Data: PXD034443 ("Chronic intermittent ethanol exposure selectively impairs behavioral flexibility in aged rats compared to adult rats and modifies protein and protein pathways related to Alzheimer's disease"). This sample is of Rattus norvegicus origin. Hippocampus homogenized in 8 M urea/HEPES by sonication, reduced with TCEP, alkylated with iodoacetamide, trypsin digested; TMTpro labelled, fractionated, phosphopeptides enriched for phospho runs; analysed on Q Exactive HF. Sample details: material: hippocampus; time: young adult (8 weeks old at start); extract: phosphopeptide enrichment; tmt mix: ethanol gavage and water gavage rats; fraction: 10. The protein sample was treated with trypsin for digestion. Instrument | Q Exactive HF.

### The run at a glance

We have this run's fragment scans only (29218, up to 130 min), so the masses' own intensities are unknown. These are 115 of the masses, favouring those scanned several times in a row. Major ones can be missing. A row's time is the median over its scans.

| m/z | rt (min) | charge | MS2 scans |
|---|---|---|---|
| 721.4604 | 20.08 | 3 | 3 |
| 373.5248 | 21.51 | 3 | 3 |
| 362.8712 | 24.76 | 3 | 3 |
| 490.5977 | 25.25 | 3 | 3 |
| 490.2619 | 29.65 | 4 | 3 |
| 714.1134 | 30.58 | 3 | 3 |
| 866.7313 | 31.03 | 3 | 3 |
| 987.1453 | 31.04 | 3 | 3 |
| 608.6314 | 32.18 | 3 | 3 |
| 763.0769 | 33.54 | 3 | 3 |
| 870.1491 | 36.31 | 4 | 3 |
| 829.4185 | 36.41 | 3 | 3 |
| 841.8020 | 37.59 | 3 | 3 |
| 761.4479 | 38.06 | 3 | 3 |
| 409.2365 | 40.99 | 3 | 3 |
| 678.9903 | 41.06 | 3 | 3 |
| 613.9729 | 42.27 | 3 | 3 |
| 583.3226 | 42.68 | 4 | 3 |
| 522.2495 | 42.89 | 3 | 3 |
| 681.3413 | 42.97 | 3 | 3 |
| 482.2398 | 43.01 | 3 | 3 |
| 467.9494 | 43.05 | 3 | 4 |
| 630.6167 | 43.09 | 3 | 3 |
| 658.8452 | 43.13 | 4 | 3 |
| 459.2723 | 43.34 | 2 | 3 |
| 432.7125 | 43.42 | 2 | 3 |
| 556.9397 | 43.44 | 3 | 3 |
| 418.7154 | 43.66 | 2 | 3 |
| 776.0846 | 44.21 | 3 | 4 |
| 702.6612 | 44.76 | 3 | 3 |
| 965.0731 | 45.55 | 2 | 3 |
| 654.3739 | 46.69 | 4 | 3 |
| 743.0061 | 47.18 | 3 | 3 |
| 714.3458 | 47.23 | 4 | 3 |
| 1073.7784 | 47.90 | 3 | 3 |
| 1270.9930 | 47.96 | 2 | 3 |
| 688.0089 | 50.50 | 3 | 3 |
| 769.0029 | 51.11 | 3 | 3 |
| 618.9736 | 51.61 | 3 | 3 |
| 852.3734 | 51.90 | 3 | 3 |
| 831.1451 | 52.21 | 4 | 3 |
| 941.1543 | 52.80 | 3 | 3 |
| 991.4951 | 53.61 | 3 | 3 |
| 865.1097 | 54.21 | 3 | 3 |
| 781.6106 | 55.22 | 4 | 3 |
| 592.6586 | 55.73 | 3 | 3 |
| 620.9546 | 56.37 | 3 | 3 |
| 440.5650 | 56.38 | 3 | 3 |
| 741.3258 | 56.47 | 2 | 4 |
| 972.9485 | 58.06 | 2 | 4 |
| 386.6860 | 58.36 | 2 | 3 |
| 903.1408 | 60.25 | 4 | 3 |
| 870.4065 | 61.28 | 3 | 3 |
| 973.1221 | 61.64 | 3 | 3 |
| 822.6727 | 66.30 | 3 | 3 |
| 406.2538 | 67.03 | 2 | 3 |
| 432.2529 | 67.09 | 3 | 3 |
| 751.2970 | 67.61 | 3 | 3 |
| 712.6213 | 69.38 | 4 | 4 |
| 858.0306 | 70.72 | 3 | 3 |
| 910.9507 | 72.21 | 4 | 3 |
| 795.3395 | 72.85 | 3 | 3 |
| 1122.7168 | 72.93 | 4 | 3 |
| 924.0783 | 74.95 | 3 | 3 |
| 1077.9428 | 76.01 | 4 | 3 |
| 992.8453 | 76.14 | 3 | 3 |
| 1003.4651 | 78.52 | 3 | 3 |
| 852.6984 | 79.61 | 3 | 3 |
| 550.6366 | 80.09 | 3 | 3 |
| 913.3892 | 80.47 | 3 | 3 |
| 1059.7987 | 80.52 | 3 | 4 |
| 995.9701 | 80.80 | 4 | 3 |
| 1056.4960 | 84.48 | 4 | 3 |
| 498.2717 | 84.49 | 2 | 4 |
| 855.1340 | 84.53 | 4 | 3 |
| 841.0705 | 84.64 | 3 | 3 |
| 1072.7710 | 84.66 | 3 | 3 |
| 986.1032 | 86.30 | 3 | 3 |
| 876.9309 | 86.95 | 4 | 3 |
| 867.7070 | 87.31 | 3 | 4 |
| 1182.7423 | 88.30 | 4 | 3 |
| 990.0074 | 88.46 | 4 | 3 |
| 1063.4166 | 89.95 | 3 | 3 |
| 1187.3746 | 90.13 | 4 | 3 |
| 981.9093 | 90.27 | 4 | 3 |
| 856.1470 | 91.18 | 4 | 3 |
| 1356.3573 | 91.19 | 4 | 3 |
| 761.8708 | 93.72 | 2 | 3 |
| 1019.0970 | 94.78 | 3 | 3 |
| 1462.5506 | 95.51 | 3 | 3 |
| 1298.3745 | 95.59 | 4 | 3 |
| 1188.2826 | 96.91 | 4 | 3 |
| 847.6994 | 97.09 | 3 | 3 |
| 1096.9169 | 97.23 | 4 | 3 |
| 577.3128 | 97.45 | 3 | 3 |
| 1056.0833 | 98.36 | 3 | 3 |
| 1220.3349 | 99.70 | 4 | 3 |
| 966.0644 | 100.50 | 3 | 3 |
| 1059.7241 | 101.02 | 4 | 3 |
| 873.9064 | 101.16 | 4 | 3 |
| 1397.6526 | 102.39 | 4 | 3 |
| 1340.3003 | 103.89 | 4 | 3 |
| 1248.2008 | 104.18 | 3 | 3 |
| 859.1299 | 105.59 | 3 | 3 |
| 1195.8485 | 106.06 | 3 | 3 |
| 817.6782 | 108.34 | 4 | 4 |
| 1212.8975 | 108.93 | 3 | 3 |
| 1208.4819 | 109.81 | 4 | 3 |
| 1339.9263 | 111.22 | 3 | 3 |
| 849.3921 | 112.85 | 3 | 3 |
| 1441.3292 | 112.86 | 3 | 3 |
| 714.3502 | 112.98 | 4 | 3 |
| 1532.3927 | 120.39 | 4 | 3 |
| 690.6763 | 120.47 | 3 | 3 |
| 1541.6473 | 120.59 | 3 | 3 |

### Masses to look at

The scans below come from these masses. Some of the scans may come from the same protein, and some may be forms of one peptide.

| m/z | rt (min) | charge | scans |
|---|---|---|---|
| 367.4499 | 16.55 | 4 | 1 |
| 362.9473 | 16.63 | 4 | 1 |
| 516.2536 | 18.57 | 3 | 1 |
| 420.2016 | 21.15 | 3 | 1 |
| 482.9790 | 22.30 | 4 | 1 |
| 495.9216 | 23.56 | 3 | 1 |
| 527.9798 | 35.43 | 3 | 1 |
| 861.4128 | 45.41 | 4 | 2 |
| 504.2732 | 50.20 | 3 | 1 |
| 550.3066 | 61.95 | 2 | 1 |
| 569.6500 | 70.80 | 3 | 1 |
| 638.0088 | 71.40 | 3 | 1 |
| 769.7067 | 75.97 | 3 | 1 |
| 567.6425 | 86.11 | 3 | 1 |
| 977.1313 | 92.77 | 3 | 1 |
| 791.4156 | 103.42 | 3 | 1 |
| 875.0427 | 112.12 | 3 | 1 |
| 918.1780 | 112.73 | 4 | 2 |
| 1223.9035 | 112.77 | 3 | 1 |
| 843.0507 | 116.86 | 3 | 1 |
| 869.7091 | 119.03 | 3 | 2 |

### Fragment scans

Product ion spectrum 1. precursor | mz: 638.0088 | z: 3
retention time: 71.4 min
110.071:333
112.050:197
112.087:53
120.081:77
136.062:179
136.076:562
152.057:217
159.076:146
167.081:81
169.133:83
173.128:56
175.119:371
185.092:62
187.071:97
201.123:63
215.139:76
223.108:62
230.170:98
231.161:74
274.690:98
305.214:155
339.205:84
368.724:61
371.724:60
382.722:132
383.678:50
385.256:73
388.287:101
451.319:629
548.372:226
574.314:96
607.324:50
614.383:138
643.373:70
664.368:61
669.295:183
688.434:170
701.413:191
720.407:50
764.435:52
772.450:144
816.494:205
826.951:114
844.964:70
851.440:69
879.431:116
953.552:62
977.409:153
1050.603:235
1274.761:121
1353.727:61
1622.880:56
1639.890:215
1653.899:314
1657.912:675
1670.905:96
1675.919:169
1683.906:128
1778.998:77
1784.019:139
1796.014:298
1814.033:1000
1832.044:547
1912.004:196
Peptide matches:
* [TMTpro]-RFS[Phospho]SPHQSLLSIR (60%)
* [TMTpro]-RFSS[Phospho]PHQSLLSIR (35%)
Too few site-determining ions to place the modification firmly.
Source protein: Sodium channel protein type 2 subunit alpha (Scn2a, P04775)
Explained peaks, assuming the first: imm(H) 110.071, imm(R-NH3) 112.087, imm(F) 120.081, y1 175.119, b1²⁺ 231.161, whole tag 305.214, b3-H3PO4²⁺ 339.205, b4-H3PO4²⁺ 382.722, b8-H3PO4²⁺ 607.324, y6 688.434, b10-H3PO4²⁺ 720.407, b4-H3PO4 764.435, y7 816.494, y8 953.552, y9 1050.603, y12-H3PO4 1353.727, precursor 1912.004

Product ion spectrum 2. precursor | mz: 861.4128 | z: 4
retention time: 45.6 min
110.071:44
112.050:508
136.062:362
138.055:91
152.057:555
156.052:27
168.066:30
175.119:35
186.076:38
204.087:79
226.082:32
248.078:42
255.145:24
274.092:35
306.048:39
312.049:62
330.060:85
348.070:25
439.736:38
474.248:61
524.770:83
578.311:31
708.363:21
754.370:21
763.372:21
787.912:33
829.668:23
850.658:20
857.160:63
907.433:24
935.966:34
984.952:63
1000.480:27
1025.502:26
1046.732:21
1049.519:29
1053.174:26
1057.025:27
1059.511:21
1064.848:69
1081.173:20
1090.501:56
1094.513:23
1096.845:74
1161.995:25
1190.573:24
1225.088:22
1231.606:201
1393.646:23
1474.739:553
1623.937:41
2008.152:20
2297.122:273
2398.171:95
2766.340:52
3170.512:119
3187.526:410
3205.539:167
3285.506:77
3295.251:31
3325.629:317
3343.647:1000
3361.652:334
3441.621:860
Peptide matches:
* [TMTpro]-GSESGRS[Phospho]TPSLSVHSDSRPPSSTYQQAPR (75%)
* [TMTpro]-GSESGRST[Phospho]PSLSVHSDSRPPSSTYQQAPR (10%)
* [TMTpro]-GSES[Phospho]GRSTPSLSVHSDSRPPSSTYQQAPR (5%)
Too few site-determining ions to place the modification firmly.
Source protein: Actin-binding LIM protein 2 (Ablim2, Q6KC51)
Explained peaks, assuming the first: imm(H) 110.071, y1 175.119, y2-NH3 255.145, b6²⁺ 439.736, b7-H3PO4²⁺ 474.248, b8-H3PO4²⁺ 524.770, b3 578.311, precursor-NH3⁴⁺ 857.160, y16²⁺ 907.433, b16-H3PO4²⁺ 935.966, b16²⁺ 984.952, y18²⁺ 1000.480, y19²⁺ 1057.025, y11 1231.606, y13 1474.739, y21 2297.122, y22 2398.171

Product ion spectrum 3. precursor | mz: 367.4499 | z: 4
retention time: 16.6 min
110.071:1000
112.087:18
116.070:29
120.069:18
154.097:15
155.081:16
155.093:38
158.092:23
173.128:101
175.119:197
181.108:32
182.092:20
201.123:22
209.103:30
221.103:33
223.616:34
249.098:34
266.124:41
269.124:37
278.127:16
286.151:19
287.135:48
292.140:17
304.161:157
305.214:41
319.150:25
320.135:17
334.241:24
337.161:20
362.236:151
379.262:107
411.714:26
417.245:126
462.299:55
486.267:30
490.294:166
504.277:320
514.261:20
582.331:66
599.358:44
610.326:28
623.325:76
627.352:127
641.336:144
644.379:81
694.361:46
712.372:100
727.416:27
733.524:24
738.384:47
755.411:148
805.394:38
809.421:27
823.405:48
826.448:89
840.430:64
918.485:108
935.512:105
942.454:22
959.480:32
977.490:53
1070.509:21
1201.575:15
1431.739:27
Peptide matches:
* [TMTpro]-GQHQAHSLER (99%)
Source protein: Myelin proteolipid protein (Plp1, P60203)
Explained peaks: imm(H) 110.071, imm(R-NH3) 112.087, y1-NH3 158.092, SL-CO internal 173.128, y1 175.119, AH-CO internal 181.108, SL internal 201.123, AH internal 209.103, QH internal 266.124, y2-H2O 286.151, y2-NH3 287.135, y2 304.161, whole tag 305.214, a1 334.241, HQA internal 337.161, b1 362.236, y7-H2O²⁺ 411.714, y3 417.245, a2 462.299, y4-H2O 486.267, b2 490.294, y4 504.277, a3 599.358, b3-NH3 610.326, y5-H2O 623.325, b3 627.352, y5 641.336, y6-H2O 694.361, y6 712.372, a4 727.416, b4-NH3 738.384, b4 755.411, b5-NH3 809.421, y7-NH3 823.405, b5 826.448, y7 840.430, y8-H2O 959.480, y8 977.490

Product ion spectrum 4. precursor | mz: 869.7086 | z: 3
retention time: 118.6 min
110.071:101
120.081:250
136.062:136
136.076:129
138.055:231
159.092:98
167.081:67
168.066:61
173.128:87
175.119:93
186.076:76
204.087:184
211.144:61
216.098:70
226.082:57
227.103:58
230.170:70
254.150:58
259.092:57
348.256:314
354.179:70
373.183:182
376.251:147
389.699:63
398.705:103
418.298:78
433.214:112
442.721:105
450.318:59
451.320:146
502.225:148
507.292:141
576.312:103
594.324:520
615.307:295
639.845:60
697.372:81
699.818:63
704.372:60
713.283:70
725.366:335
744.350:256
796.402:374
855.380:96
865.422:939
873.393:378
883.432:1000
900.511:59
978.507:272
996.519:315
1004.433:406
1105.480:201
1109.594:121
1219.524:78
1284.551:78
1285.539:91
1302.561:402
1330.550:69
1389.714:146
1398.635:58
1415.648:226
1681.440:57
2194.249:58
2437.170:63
Peptide matches:
* [TMTpro]-AMSMASILT[Phospho]NTMEELEES[Phospho]R (99%)
Source protein: Sodium channel protein type 2 subunit alpha (Scn2a, P04775)
Explained peaks: y1 175.119, NT internal 216.098, EE internal 259.092, a1 348.256, y3-H3PO4 373.183, b1 376.251, y4-H3PO4 502.225, b2 507.292, b3-H2O 576.312, b3 594.324, y5-H3PO4 615.307, a4 697.372, y5 713.283, b4 725.366, y6-H3PO4 744.350, b5 796.402, b6-H2O 865.422, y7-H3PO4 873.393, b6 883.432, b7-H2O 978.507, b7 996.519, y8-H3PO4 1004.433, y9-H3PO4 1105.480, b8 1109.594, y10-H3PO4 1219.524

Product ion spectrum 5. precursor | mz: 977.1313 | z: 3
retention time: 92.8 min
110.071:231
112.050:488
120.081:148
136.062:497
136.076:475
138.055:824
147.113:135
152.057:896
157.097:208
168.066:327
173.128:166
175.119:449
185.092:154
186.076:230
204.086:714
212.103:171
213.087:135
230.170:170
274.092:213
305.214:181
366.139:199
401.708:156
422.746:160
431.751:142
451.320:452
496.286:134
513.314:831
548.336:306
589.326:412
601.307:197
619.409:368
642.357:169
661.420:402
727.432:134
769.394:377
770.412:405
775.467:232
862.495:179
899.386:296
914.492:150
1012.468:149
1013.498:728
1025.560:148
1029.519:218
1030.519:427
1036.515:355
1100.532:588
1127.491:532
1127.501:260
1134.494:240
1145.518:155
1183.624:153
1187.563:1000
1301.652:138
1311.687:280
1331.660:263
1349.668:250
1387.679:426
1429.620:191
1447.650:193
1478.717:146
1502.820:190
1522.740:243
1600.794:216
Peptide matches:
* [TMTpro]-TNS[Phospho]PDLDSQSLSLSSGADQEPLQR (95%)
Source protein: Actin-binding LIM protein 2 (Ablim2, Q6KC51)
Explained peaks: y1 175.119, whole tag 305.214, y4-NH3 496.286, y4 513.314, b3-H3PO4 589.326, y5 642.357, y6 770.412, b5 899.386, b6-H3PO4 914.492, b6 1012.468, y9 1013.498, b7-H3PO4 1029.519, y10 1100.532, b7 1127.491, y11 1187.563, y13 1387.679, b10 1429.620

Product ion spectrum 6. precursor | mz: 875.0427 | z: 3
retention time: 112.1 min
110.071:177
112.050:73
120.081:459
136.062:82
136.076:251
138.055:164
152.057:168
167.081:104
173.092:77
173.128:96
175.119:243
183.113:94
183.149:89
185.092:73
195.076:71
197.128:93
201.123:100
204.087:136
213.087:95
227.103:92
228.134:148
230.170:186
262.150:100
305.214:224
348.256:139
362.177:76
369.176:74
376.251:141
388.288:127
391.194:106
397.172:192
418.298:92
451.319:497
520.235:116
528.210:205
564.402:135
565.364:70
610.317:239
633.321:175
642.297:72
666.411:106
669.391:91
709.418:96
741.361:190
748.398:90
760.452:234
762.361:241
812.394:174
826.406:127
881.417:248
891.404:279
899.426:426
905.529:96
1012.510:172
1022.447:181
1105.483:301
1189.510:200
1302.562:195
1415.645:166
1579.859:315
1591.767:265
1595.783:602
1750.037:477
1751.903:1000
Compared with scan 4, this peptide measures about 16.00 Da heavier. The peaks in common include that scan's b1 and y1. Shifted by that mass: that scan's b3 to 610.317, b4 to 741.361, b5 to 812.394, b6 to 899.426, b7 to 1012.510.
Peptide matches:
* [TMTpro]-AM[Oxidation]SMASILT[Phospho]NT[Phospho]MEELEESR (95%)
Source protein: Sodium channel protein type 2 subunit alpha (Scn2a, P04775)
Explained peaks: y1 175.119, y2 262.150, whole tag 305.214, a1 348.256, b1 376.251, y3 391.194, y4 520.235, b3 610.317, y5 633.321, b4 741.361, b5-CH4SO 748.398, y6 762.361, b5 812.394, b6-H2O 881.417, y7 891.404, b6 899.426, b7 1012.510, y8 1022.447, y9-H3PO4 1105.483

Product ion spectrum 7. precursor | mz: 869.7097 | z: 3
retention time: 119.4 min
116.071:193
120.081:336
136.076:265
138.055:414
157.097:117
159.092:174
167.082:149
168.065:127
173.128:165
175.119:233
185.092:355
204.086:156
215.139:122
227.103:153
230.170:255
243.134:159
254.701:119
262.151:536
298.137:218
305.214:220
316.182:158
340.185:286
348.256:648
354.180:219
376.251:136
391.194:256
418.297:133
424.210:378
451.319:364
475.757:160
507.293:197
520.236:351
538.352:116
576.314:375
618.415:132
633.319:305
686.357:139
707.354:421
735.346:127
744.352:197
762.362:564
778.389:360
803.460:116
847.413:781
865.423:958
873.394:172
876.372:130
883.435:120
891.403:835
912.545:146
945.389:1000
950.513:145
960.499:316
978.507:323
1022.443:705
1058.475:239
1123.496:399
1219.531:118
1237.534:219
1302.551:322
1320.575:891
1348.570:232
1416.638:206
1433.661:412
Same precursor as scan 4. A modification may sit on another residue here, which would move the fragments between the two sites. The peaks in common include that scan's b1, b2 and y1.
Peptide matches:
* [TMTpro]-AMS[Phospho]MASILT[Phospho]NTMEELEESR (99%)
Source protein: Sodium channel protein type 2 subunit alpha (Scn2a, P04775)
Explained peaks: y1 175.119, EL-CO internal 215.139, EL internal 243.134, y2 262.151, whole tag 305.214, a1 348.256, b1 376.251, y3 391.194, b2 507.293, y4 520.236, b3-H3PO4 576.314, y5 633.319, b4-H3PO4 707.354, y6-H2O 744.352, y6 762.362, b5-H3PO4 778.389, b6-H3PO4 865.423, y7-H2O 873.394, b5 876.372, y7 891.403, b6-H2O 945.389, b7-H3PO4 978.507, y8 1022.443, b7-H2O 1058.475, y9 1123.496, y10-H2O 1219.531, y10 1237.534, y11-H3PO4 1320.575, y12-H3PO4 1433.661

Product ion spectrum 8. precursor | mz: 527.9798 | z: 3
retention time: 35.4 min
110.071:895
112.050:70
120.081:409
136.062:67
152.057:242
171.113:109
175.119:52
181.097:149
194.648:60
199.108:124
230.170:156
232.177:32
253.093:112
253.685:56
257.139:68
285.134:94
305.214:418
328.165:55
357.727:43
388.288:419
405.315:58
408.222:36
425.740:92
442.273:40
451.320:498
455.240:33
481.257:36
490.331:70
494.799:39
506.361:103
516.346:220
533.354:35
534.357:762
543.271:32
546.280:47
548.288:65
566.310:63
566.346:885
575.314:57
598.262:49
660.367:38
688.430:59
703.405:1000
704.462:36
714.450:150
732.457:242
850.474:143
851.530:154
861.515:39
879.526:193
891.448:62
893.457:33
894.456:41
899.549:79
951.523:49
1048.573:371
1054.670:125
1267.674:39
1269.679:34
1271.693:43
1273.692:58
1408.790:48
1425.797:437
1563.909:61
Peptide matches:
* K[TMTpro]TPTFHDK[TMTpro] (60%)
* [TMTpro]-KTPTFHDK[TMTpro] (35%)
Too few site-determining ions to place the modification firmly.
Source protein: Cytochrome c oxidase subunit 7B, mitochondrial (Cox7b, P80431)
Explained peaks, assuming the first: imm(H) 110.071, imm(F) 120.081, TP-CO internal 171.113, TP-H2O internal 181.097, TP internal 199.108, HD internal 253.093, FH-CO internal 257.139, FH internal 285.134, whole tag 305.214, b4-H2O²⁺ 357.727, a1 405.315, y4²⁺ 425.740, y1 451.320, a2 506.361, b2-H2O 516.346, b2 534.357, b7²⁺ 566.310, y2 566.346, y7²⁺ 575.314, PTFHD internal 598.262, y3 703.405, a4 704.462, b4-H2O 714.450, b4 732.457, y4 850.474, a5 851.530, b5-H2O 861.515, b5 879.526, y5 951.523, y6 1048.573

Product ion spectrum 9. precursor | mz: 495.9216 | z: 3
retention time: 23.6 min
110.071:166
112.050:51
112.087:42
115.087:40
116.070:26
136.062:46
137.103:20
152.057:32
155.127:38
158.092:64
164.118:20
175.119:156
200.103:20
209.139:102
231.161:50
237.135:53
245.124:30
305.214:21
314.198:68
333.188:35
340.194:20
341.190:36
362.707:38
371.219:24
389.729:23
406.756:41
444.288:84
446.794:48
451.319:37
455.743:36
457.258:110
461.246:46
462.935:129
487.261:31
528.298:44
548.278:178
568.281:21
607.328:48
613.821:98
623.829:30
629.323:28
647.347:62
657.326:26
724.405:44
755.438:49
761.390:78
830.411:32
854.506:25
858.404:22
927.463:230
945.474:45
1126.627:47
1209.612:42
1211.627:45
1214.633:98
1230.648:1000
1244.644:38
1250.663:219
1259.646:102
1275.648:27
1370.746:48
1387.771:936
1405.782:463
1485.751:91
Peptide matches:
* [TMTpro]-RPS[Phospho]NVSQASR (99%)
Source protein: Sodium channel protein type 2 subunit alpha (Scn2a, P04775)
Explained peaks: imm(R-NH3) 112.087, y1-NH3 158.092, y1 175.119, b1²⁺ 231.161, y2-NH3 245.124, whole tag 305.214, b3-H3PO4²⁺ 314.198, y3 333.188, b4-H3PO4²⁺ 371.219, y4 461.246, b7-H3PO4²⁺ 528.298, y5 548.278, b7-H2O²⁺ 568.281, b9-H3PO4²⁺ 607.328, y6 647.347, y7 761.390, y8-H3PO4 830.411, y9-H3PO4 927.463, b8-H3PO4 1126.627, precursor 1485.751

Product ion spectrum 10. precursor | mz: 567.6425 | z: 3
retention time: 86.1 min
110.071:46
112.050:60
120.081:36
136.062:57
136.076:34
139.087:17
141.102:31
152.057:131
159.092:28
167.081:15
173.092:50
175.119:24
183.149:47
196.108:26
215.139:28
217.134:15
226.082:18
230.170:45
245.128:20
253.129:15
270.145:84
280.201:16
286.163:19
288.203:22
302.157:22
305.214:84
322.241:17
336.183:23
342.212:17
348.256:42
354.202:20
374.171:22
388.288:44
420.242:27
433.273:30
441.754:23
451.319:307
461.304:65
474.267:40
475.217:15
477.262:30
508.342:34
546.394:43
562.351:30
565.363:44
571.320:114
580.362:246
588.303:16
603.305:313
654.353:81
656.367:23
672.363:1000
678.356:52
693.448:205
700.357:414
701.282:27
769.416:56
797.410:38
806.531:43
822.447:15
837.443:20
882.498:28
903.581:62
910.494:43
Peptide matches:
* [TMTpro]-DGGS[Phospho]PPLLEK[TMTpro] (99%)
Source protein: BCL6 co-repressor (Bcor, A0ABK0LBN1)
Explained peaks: whole tag 305.214, b1 420.242, y1 451.319, b2 477.262, y2-H2O 562.351, y2 580.362, b4-H3PO4 603.305, y3 693.448, b5-H3PO4 700.357, b4 701.282, b6-H3PO4 797.410, y4 806.531, y5 903.581, b7-H3PO4 910.494

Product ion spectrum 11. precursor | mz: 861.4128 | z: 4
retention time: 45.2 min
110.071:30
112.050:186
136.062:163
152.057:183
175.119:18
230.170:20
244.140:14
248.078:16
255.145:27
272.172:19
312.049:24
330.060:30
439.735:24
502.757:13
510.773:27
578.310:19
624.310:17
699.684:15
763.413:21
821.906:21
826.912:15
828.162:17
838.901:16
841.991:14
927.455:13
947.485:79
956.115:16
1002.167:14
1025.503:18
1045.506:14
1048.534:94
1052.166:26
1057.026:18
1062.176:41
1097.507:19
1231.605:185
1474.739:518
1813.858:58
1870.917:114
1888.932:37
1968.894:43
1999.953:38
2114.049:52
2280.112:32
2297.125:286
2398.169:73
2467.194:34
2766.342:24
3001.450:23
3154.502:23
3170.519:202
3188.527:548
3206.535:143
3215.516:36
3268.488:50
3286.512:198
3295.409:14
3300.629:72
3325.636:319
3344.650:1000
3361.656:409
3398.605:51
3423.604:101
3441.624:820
Peptide matches:
* [TMTpro]-GSESGRS[Phospho]TPSLSVHSDSRPPSSTYQQAPR (65%)
* [TMTpro]-GSESGRST[Phospho]PSLSVHSDSRPPSSTYQQAPR (20%)
Too few site-determining ions to place the modification firmly.
Source protein: Actin-binding LIM protein 2 (Ablim2, Q6KC51)
Explained peaks, assuming the first: imm(H) 110.071, y1 175.119, y2-NH3 255.145, y2 272.172, b6²⁺ 439.735, b3 578.310, y15²⁺ 838.901, b7-H3PO4 947.485, b8-H3PO4 1048.534, y19²⁺ 1057.026, b18-H2O²⁺ 1097.507, y11 1231.605, y13 1474.739, y16 1813.858, b16-H3PO4 1870.917, b16 1968.894, y18 1999.953, b18-H3PO4 2114.049, y21-NH3 2280.112, y21 2297.125, y22 2398.169, y23-H3PO4 2467.194, b28-H3PO4 3170.519, b28 3268.488

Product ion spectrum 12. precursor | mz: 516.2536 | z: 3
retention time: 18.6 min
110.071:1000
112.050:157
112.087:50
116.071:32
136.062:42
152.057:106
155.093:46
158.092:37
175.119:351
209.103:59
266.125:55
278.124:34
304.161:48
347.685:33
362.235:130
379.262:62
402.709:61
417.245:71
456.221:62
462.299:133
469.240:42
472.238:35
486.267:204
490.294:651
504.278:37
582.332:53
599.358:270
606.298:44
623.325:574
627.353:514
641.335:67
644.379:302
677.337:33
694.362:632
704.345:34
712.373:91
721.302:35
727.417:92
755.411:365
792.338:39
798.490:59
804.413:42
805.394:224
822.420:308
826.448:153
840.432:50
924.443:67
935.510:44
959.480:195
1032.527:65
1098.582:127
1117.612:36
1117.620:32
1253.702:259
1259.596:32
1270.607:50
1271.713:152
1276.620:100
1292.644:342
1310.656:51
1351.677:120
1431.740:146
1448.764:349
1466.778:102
Compared with scan 3, the neutral mass is about 79.97 Da heavier. Shared peaks include scan 3's b1, b2, b3, b4, b5, y1, y2 and y3. Shifted by that mass: scan 3's y5 to 721.302, y6 to 792.338.
Peptide matches:
* [TMTpro]-GQHQAHS[Phospho]LER (99%)
Source protein: Myelin proteolipid protein (Plp1, P60203)
Explained peaks: imm(H) 110.071, imm(R-NH3) 112.087, y1-NH3 158.092, y1 175.119, AH internal 209.103, QH internal 266.125, y2 304.161, y6-H3PO4²⁺ 347.685, b1 362.235, y3 417.245, a2 462.299, y4-H3PO4 486.267, b2 490.294, a3 599.358, y5-H3PO4 623.325, b3 627.353, y6-H3PO4 694.362, y5 721.302, a4 727.417, b4 755.411, y6 792.338, y7-H3PO4 822.420, b5 826.448, y8-H3PO4 959.480, b7-H3PO4 1032.527

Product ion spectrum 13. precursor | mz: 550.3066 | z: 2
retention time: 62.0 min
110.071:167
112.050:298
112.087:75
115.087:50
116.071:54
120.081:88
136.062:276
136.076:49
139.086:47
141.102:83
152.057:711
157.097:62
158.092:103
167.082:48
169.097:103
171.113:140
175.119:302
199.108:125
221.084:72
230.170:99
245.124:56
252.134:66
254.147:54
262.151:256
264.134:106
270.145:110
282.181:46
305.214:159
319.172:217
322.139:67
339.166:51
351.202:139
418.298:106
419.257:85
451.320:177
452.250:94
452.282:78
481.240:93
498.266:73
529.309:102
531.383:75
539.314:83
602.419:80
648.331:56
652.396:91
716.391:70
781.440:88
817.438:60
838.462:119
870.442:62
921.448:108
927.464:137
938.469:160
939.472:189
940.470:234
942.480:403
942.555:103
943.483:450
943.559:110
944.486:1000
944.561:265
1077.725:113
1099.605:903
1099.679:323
Peptide matches:
* [TMTpro]-FSLEGSR (90%)
Source protein: Sodium channel protein type 2 subunit alpha (Scn2a, P04775)
Explained peaks: imm(R-NH3) 112.087, imm(F) 120.081, y1-NH3 158.092, y1 175.119, y2-NH3 245.124, y2 262.151, whole tag 305.214, y3 319.172, b1 452.282, b2 539.314, y6 648.331, b3 652.396, b4 781.440, b5 838.462, precursor 1099.605

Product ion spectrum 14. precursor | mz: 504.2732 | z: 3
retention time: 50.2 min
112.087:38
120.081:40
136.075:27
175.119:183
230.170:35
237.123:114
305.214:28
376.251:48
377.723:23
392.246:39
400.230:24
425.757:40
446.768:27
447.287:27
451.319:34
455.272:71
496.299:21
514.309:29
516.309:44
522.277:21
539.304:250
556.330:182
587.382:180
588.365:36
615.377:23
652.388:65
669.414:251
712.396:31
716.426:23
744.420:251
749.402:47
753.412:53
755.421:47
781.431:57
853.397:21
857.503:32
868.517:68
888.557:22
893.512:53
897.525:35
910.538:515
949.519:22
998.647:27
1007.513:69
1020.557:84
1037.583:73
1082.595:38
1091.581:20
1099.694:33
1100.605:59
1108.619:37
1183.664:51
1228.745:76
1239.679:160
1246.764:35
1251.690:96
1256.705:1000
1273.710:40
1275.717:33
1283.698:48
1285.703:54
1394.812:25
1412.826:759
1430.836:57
Peptide matches:
* [TMTpro]-AAS[Phospho]VELPQRR (99%)
Source protein: Striated muscle-specific serine/threonine-protein kinase (Speg, Q63638)
Explained peaks: imm(R-NH3) 112.087, y1 175.119, whole tag 305.214, b1 376.251, b2 447.287, b3-H3PO4 516.309, y4-NH3 539.304, y4 556.330, b4-H3PO4 615.377, y5-NH3 652.388, y5 669.414, b5-H3PO4 744.420, y6-NH3 781.431, b6-H3PO4 857.503, y7 897.525, y9-H3PO4 1037.583

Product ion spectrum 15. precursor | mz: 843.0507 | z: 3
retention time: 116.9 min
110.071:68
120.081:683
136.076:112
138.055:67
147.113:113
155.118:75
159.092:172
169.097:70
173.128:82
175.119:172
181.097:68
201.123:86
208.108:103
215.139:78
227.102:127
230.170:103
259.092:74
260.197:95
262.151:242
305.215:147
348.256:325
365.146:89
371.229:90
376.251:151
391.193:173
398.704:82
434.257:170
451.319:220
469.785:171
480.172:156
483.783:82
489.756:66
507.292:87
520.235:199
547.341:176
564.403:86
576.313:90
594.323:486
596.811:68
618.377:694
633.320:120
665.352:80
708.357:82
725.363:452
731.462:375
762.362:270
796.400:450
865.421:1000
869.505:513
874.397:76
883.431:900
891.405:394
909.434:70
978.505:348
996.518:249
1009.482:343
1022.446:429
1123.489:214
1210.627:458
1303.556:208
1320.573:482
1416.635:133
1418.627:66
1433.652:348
Against scan 4, the neutral mass is about 79.97 Da lighter. Shared peaks include that scan's b1, b2, b3, b4, b5, b6, b7 and y1. Moved by the same mass: that scan's y5 to 633.320.
Peptide matches:
* [TMTpro]-AMSMASILT[Phospho]NTMEELEESR (95%)
Source protein: Sodium channel protein type 2 subunit alpha (Scn2a, P04775)
Explained peaks: SI-CO internal 173.128, y1 175.119, SI internal 201.123, EE internal 259.092, y2 262.151, whole tag 305.215, a1 348.256, b1 376.251, y3 391.193, b2 507.292, y4 520.235, b3-H2O 576.313, b3 594.323, y5 633.320, b4 725.363, y6 762.362, b5 796.400, b6-H2O 865.421, b6 883.431, y7 891.405, b7-H2O 978.505, b7 996.518, y8 1022.446, y9 1123.489, y11-H3PO4 1320.573, y12-H3PO4 1433.652

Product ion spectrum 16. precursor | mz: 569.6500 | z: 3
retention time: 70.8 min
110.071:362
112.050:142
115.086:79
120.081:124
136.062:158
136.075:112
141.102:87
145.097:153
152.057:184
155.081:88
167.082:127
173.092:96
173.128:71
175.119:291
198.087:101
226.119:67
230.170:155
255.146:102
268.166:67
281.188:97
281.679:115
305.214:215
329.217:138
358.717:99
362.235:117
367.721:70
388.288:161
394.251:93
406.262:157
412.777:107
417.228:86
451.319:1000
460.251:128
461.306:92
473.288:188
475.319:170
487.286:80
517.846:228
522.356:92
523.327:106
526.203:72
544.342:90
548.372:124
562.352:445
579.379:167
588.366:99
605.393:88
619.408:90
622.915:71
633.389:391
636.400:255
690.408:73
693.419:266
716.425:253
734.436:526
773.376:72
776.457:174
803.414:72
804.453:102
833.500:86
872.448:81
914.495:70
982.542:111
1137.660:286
Peptide matches:
* [TMTpro]-GLSATVT[Phospho]GGQK[TMTpro] (99%)
Source protein: Myelin proteolipid protein (Plp1, P60203)
Explained peaks: y2-NH3²⁺ 281.679, whole tag 305.214, b1 362.235, y1 451.319, b2 475.319, b3-H2O 544.342, b3 562.352, y2 579.379, a4 605.393, b4 633.389, y3 636.400, y4 693.419, b5-H2O 716.425, b5 734.436, y5-H3PO4 776.457, b6 833.500

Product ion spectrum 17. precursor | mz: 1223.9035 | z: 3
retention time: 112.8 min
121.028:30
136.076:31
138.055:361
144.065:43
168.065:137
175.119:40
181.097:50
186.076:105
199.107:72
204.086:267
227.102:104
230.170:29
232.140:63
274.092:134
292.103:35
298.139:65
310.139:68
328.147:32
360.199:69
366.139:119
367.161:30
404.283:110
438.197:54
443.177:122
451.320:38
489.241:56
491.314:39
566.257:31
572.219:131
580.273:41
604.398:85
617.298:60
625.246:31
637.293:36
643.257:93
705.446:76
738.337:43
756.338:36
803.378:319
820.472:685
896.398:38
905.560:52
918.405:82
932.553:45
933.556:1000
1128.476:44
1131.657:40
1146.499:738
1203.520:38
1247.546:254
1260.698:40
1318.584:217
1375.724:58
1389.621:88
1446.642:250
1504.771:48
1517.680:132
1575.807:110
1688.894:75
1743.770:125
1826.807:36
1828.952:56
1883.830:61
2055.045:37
Peptide matches:
* [TMTpro]-VSLTDIPTEDEALGT[Phospho]PEAGAATPMDWQEQGR (99%)
Source protein: Striated muscle-specific serine/threonine-protein kinase (Speg, Q63638)
Explained peaks: y1 175.119, PT-H2O internal 181.097, PT internal 199.107, PE internal 227.102, y2 232.140, PEA internal 298.139, PTE-H2O internal 310.139, PTE internal 328.147, y3 360.199, b1 404.283, PTED internal 443.177, y4 489.241, b2 491.314, PTEDE internal 572.219, b3 604.398, y5 617.298, PTEDEA internal 643.257, b4 705.446, y6 803.378, b5 820.472, a6 905.560, y7 918.405, b6 933.556, b8 1131.657, y9 1146.499, y10 1247.546, b9 1260.698, y11 1318.584, b10 1375.724, y12 1389.621, y13 1446.642, b11 1504.771, y14 1517.680, b12 1575.807, b13 1688.894, y16 1743.770, y17-H3PO4 1826.807, b15-H3PO4 1828.952, y18-H3PO4 1883.830, b17-H3PO4 2055.045

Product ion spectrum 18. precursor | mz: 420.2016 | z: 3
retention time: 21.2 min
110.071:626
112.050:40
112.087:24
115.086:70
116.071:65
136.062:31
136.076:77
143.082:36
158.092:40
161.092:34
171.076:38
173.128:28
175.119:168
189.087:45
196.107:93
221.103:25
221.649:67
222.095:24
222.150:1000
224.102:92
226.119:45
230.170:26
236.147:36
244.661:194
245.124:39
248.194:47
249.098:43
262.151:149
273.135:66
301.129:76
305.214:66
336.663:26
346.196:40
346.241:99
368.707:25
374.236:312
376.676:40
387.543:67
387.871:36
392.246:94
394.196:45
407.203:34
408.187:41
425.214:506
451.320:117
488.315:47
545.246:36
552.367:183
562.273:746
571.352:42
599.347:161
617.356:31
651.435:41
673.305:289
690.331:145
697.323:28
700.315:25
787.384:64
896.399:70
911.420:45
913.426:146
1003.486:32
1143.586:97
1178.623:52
Peptide matches:
* [TMTpro]-S[Phospho]PQHYSR (99%)
Source protein: Actin-binding LIM protein 2 (Ablim2, Q6KC51)
Explained peaks: imm(H) 110.071, imm(R-NH3) 112.087, imm(Y) 136.076, y1-NH3 158.092, y1 175.119, PQ internal 226.119, y2-NH3 245.124, y2 262.151, HY-CO internal 273.135, HY internal 301.129, whole tag 305.214, y5-H2O²⁺ 336.663, b4-H3PO4²⁺ 368.707, precursor-H3PO4³⁺ 387.543, y6²⁺ 394.196, y3-H2O 407.203, y3-NH3 408.187, y3 425.214, y4-NH3 545.246, y4 562.273, b3-H3PO4 599.347, y5-NH3 673.305, y5 690.331, b3 697.323, y6 787.384

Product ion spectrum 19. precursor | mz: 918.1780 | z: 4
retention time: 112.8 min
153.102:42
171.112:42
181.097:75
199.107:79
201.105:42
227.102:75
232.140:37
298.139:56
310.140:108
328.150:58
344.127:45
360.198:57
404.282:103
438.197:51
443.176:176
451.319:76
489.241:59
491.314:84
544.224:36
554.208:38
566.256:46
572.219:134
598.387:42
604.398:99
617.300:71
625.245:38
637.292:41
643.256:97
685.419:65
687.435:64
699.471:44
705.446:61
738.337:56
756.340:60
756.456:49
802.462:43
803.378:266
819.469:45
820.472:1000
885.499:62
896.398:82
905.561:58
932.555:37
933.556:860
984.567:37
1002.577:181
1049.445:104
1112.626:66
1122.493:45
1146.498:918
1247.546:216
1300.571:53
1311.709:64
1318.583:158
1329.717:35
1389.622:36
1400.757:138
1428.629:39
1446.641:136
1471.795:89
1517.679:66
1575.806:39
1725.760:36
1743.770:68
The same neutral mass as scan 17, in a different charge state and at about the same time. Shared peaks include that scan's y6, y9, y10, y11, y12, y13, y14 and y16.
Peptide matches:
* [TMTpro]-VSLTDIPTEDEALGT[Phospho]PEAGAATPMDWQEQGR (95%)
Source protein: Striated muscle-specific serine/threonine-protein kinase (Speg, Q63638)
Explained peaks: LG internal 171.112, PT-H2O internal 181.097, PT internal 199.107, PE internal 227.102, y2 232.140, PEA internal 298.139, PTE-H2O internal 310.140, PTE internal 328.150, PMD internal 344.127, y3 360.198, b1 404.282, PTED internal 443.176, y4 489.241, b2 491.314, PTEDE internal 572.219, b3 604.398, y5 617.300, PTEDEA internal 643.256, b4-H2O 687.435, b4 705.446, b5-H2O 802.462, y6 803.378, b5 820.472, a6 905.561, b6 933.556, y8 1049.445, y9 1146.498, y10 1247.546, y11-H2O 1300.571, y11 1318.583, y12 1389.622, y13-H2O 1428.629, y13 1446.641, y14 1517.679, b12 1575.806, y16-H2O 1725.760, y16 1743.770
Probably co-isolated: [TMTpro]-LAPITSDPTEAAAVGAVEASFK[TMTpro]/3 at m/z 918.51, with y1 451.319, y2 598.387, y3 685.419, b4 699.471, y4 756.456, y5 885.499, y6 984.567, b7 1002.577, y8 1112.626, b10 1329.717, b11 1400.757, b12 1471.795

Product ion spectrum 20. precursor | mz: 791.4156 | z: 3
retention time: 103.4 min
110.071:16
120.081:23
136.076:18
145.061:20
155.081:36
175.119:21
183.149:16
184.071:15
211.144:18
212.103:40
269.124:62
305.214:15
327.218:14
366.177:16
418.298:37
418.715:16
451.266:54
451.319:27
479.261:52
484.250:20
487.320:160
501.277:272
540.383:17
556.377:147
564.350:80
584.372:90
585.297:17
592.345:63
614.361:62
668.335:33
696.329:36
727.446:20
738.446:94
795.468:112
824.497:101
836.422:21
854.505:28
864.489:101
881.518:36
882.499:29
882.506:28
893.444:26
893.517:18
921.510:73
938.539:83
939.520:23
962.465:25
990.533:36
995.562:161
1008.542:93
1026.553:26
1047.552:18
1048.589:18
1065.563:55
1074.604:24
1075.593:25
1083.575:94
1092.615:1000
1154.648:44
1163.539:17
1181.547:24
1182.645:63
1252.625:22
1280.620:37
Peptide matches:
* [TMTpro]-LS[Phospho]PPGGSGSGVPGGGPLLPTAGR (99%)
Source protein: Neuroligin-2 (Nlgn2, Q62888)
Explained peaks: GS internal 145.061, PG internal 155.081, y1 175.119, PL-CO internal 183.149, PL internal 211.144, PGG internal 212.103, PGGG internal 269.124, whole tag 305.214, PGGGP internal 366.177, b1 418.298, PGGGPL internal 479.261, y5-NH3 484.250, b2-H3PO4 487.320, y5 501.277, b3-H3PO4 584.372, b2 585.297, y6 614.361, y7 727.446, b5-H3PO4 738.446, b6-H3PO4 795.468, y8 824.497, b5 836.422, y9-NH3 864.489, y9 881.518, b7-H3PO4 882.499, b6 893.444, y10-NH3 921.510, y10 938.539, b8-H3PO4 939.520, b7-H2O 962.465, y11 995.562, b9-H3PO4 1026.553, y12-H2O 1074.604, y12-NH3 1075.593, b10-H3PO4 1083.575, y12 1092.615, b10-H2O 1163.539, b10 1181.547, b11-H3PO4 1182.645, a11 1252.625, b11 1280.620

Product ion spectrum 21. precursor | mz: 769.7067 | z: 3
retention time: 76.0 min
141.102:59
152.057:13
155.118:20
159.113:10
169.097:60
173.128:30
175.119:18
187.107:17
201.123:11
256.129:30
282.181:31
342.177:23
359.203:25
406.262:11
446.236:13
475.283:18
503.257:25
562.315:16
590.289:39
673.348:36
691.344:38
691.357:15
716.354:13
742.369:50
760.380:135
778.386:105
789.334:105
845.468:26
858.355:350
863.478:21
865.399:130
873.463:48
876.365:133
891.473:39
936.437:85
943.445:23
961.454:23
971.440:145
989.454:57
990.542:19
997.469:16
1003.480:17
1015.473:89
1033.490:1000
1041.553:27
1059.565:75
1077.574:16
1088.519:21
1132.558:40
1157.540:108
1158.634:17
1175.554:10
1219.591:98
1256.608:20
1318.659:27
Peptide matches:
* [TMTpro]-TS[Phospho]SESIVSVPASSTSGSPSR (75%)
* [TMTpro]-TSS[Phospho]ESIVSVPASSTSGSPSR (25%)
Too few site-determining ions to place the modification firmly.
Source protein: Actin-binding LIM protein 2 (Ablim2, Q6KC51)
Explained peaks, assuming the first: PA-CO internal 141.102, VS-CO internal 159.113, PA internal 169.097, SI-CO internal 173.128, y1 175.119, VS internal 187.107, SI internal 201.123, PAS internal 256.129, y3-NH3 342.177, y3 359.203, b1 406.262, y4 446.236, b2-H3PO4 475.283, y5 503.257, b3-H3PO4 562.315, y6 590.289, b4-H3PO4 691.357, b5-H3PO4 778.386, b4 789.334, b5-H2O 858.355, y9 865.399, b5 876.365, b6-H3PO4 891.473, y10 936.437, a6 961.454, b6-H2O 971.440, b6 989.454, b7-H3PO4 990.542, y11-H2O 1015.473, y11 1033.490, b8-H3PO4 1077.574, b7 1088.519, y12 1132.558, b8-H2O 1157.540, b8 1175.554, y13 1219.591, b9-H2O 1256.608, y14 1318.659

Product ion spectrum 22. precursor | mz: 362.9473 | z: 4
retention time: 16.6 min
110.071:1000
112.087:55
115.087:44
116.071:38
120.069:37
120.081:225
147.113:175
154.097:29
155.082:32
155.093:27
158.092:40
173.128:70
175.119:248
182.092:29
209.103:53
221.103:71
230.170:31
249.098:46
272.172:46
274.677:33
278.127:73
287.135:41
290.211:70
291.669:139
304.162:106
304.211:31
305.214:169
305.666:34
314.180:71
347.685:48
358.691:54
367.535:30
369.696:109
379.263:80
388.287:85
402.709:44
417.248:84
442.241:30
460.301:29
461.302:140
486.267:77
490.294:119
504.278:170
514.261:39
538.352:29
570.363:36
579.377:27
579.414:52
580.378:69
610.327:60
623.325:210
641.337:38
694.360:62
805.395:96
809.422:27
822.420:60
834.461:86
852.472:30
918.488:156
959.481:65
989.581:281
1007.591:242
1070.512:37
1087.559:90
Peptide matches: none found

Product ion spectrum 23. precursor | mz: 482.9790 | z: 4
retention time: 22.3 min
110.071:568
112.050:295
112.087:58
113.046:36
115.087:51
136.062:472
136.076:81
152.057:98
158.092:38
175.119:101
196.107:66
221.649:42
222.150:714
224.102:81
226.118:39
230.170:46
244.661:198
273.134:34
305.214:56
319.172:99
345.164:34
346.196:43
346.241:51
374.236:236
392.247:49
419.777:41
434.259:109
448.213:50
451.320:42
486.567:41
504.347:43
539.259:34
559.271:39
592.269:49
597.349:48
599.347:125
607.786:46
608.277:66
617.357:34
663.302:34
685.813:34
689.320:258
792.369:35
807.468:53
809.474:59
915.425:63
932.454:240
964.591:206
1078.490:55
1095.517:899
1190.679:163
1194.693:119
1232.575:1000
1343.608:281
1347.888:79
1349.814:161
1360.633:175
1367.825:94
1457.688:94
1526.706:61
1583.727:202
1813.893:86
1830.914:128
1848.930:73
Compared with scan 18, this peptide measures about 670.30 Da heavier. The peaks in common include scan 18's y1. Moved by the same mass: that scan's y2 to 932.454 (y9 here), y3 to 1095.517 (y10 here), y4 to 1232.575 (y11 here), y5 to 1360.633 (y12 here), y6 to 1457.688 (y13 here).
Peptide matches:
* [TMTpro]-S[Phospho]PQHYSRPGSESGR (99%)
Source protein: Actin-binding LIM protein 2 (Ablim2, Q6KC51)
Explained peaks: imm(H) 110.071, imm(R-NH3) 112.087, imm(Y) 136.076, y1-NH3 158.092, y1 175.119, PQ internal 226.118, whole tag 305.214, y3 319.172, y7²⁺ 345.164, y4 448.213, y13³⁺ 486.567, y10-H2O²⁺ 539.259, y6 592.269, b3-H3PO4 599.347, y11-H2O²⁺ 607.786, y11-NH3²⁺ 608.277, y7 689.320, y9-NH3 915.425, y9 932.454, y10-NH3 1078.490, y10 1095.517, y11 1232.575, y12-NH3 1343.608, y12 1360.633, y13 1457.688

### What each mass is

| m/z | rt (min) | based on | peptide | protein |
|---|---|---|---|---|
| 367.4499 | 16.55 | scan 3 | [TMTpro]-GQHQAHSLER | Plp1 |
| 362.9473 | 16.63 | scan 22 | unlabelled | - |
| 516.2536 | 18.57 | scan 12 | [TMTpro]-GQHQAHS[Phospho]LER | Plp1 |
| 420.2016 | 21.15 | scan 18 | [TMTpro]-S[Phospho]PQHYSR | Ablim2 |
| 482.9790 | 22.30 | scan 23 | [TMTpro]-S[Phospho]PQHYSRPGSESGR | Ablim2 |
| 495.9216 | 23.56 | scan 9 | [TMTpro]-RPS[Phospho]NVSQASR | Scn2a |
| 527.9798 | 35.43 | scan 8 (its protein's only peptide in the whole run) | K[TMTpro]TPTFHDK[TMTpro] (site uncertain) | Cox7b (rests on one peptide) |
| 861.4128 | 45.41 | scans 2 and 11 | [TMTpro]-GSESGRS[Phospho]TPSLSVHSDSRPPSSTYQQAPR (site uncertain) | Ablim2 |
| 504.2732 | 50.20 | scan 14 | [TMTpro]-AAS[Phospho]VELPQRR | Speg |
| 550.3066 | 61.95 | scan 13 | [TMTpro]-FSLEGSR | Scn2a |
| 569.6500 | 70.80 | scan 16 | [TMTpro]-GLSATVT[Phospho]GGQK[TMTpro] | Plp1 |
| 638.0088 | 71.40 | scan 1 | [TMTpro]-RFS[Phospho]SPHQSLLSIR (site uncertain) | Scn2a |
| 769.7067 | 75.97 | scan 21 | [TMTpro]-TS[Phospho]SESIVSVPASSTSGSPSR (site uncertain) | Ablim2 |
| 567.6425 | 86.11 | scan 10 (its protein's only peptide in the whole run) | [TMTpro]-DGGS[Phospho]PPLLEK[TMTpro] | Bcor (rests on one peptide) |
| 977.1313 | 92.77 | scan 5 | [TMTpro]-TNS[Phospho]PDLDSQSLSLSSGADQEPLQR | Ablim2 |
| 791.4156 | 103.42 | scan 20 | [TMTpro]-LS[Phospho]PPGGSGSGVPGGGPLLPTAGR | Nlgn2 |
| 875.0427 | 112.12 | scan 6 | [TMTpro]-AM[Oxidation]SMASILT[Phospho]NT[Phospho]MEELEESR | Scn2a |
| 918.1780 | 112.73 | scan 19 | [TMTpro]-VSLTDIPTEDEALGT[Phospho]PEAGAATPMDWQEQGR | Speg |
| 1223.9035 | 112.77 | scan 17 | [TMTpro]-VSLTDIPTEDEALGT[Phospho]PEAGAATPMDWQEQGR | Speg |
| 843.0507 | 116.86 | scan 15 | [TMTpro]-AMSMASILT[Phospho]NTMEELEESR | Scn2a |
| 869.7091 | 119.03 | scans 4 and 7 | [TMTpro]-AMSMASILT[Phospho]NTMEELEES[Phospho]R | Scn2a |

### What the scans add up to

- Scans 1, 4, 6, 7, 9, 13 and 15: 4 peptides of Sodium channel protein type 2 subunit alpha (Scn2a, P04775). These scans cover residues 539-545, 551-563, 621-630 and 704-722 of its 2005 residues.
- Scans 2, 5, 11, 18, 21 and 23: 5 peptides of Actin-binding LIM protein 2 (Ablim2, Q6KC51). These scans cover residues 278-297, 383-419 and 475-498 of its 612 residues.
- Scans 3, 12 and 16: 2 peptides of Myelin proteolipid protein (Plp1, P60203). These scans cover residues 112-122 and 128-137 of its 277 residues.
- Scans 14, 17 and 19: 2 peptides of Striated muscle-specific serine/threonine-protein kinase (Speg, Q63638). These scans cover residues 1953-1983 and 2040-2049 of its 3259 residues.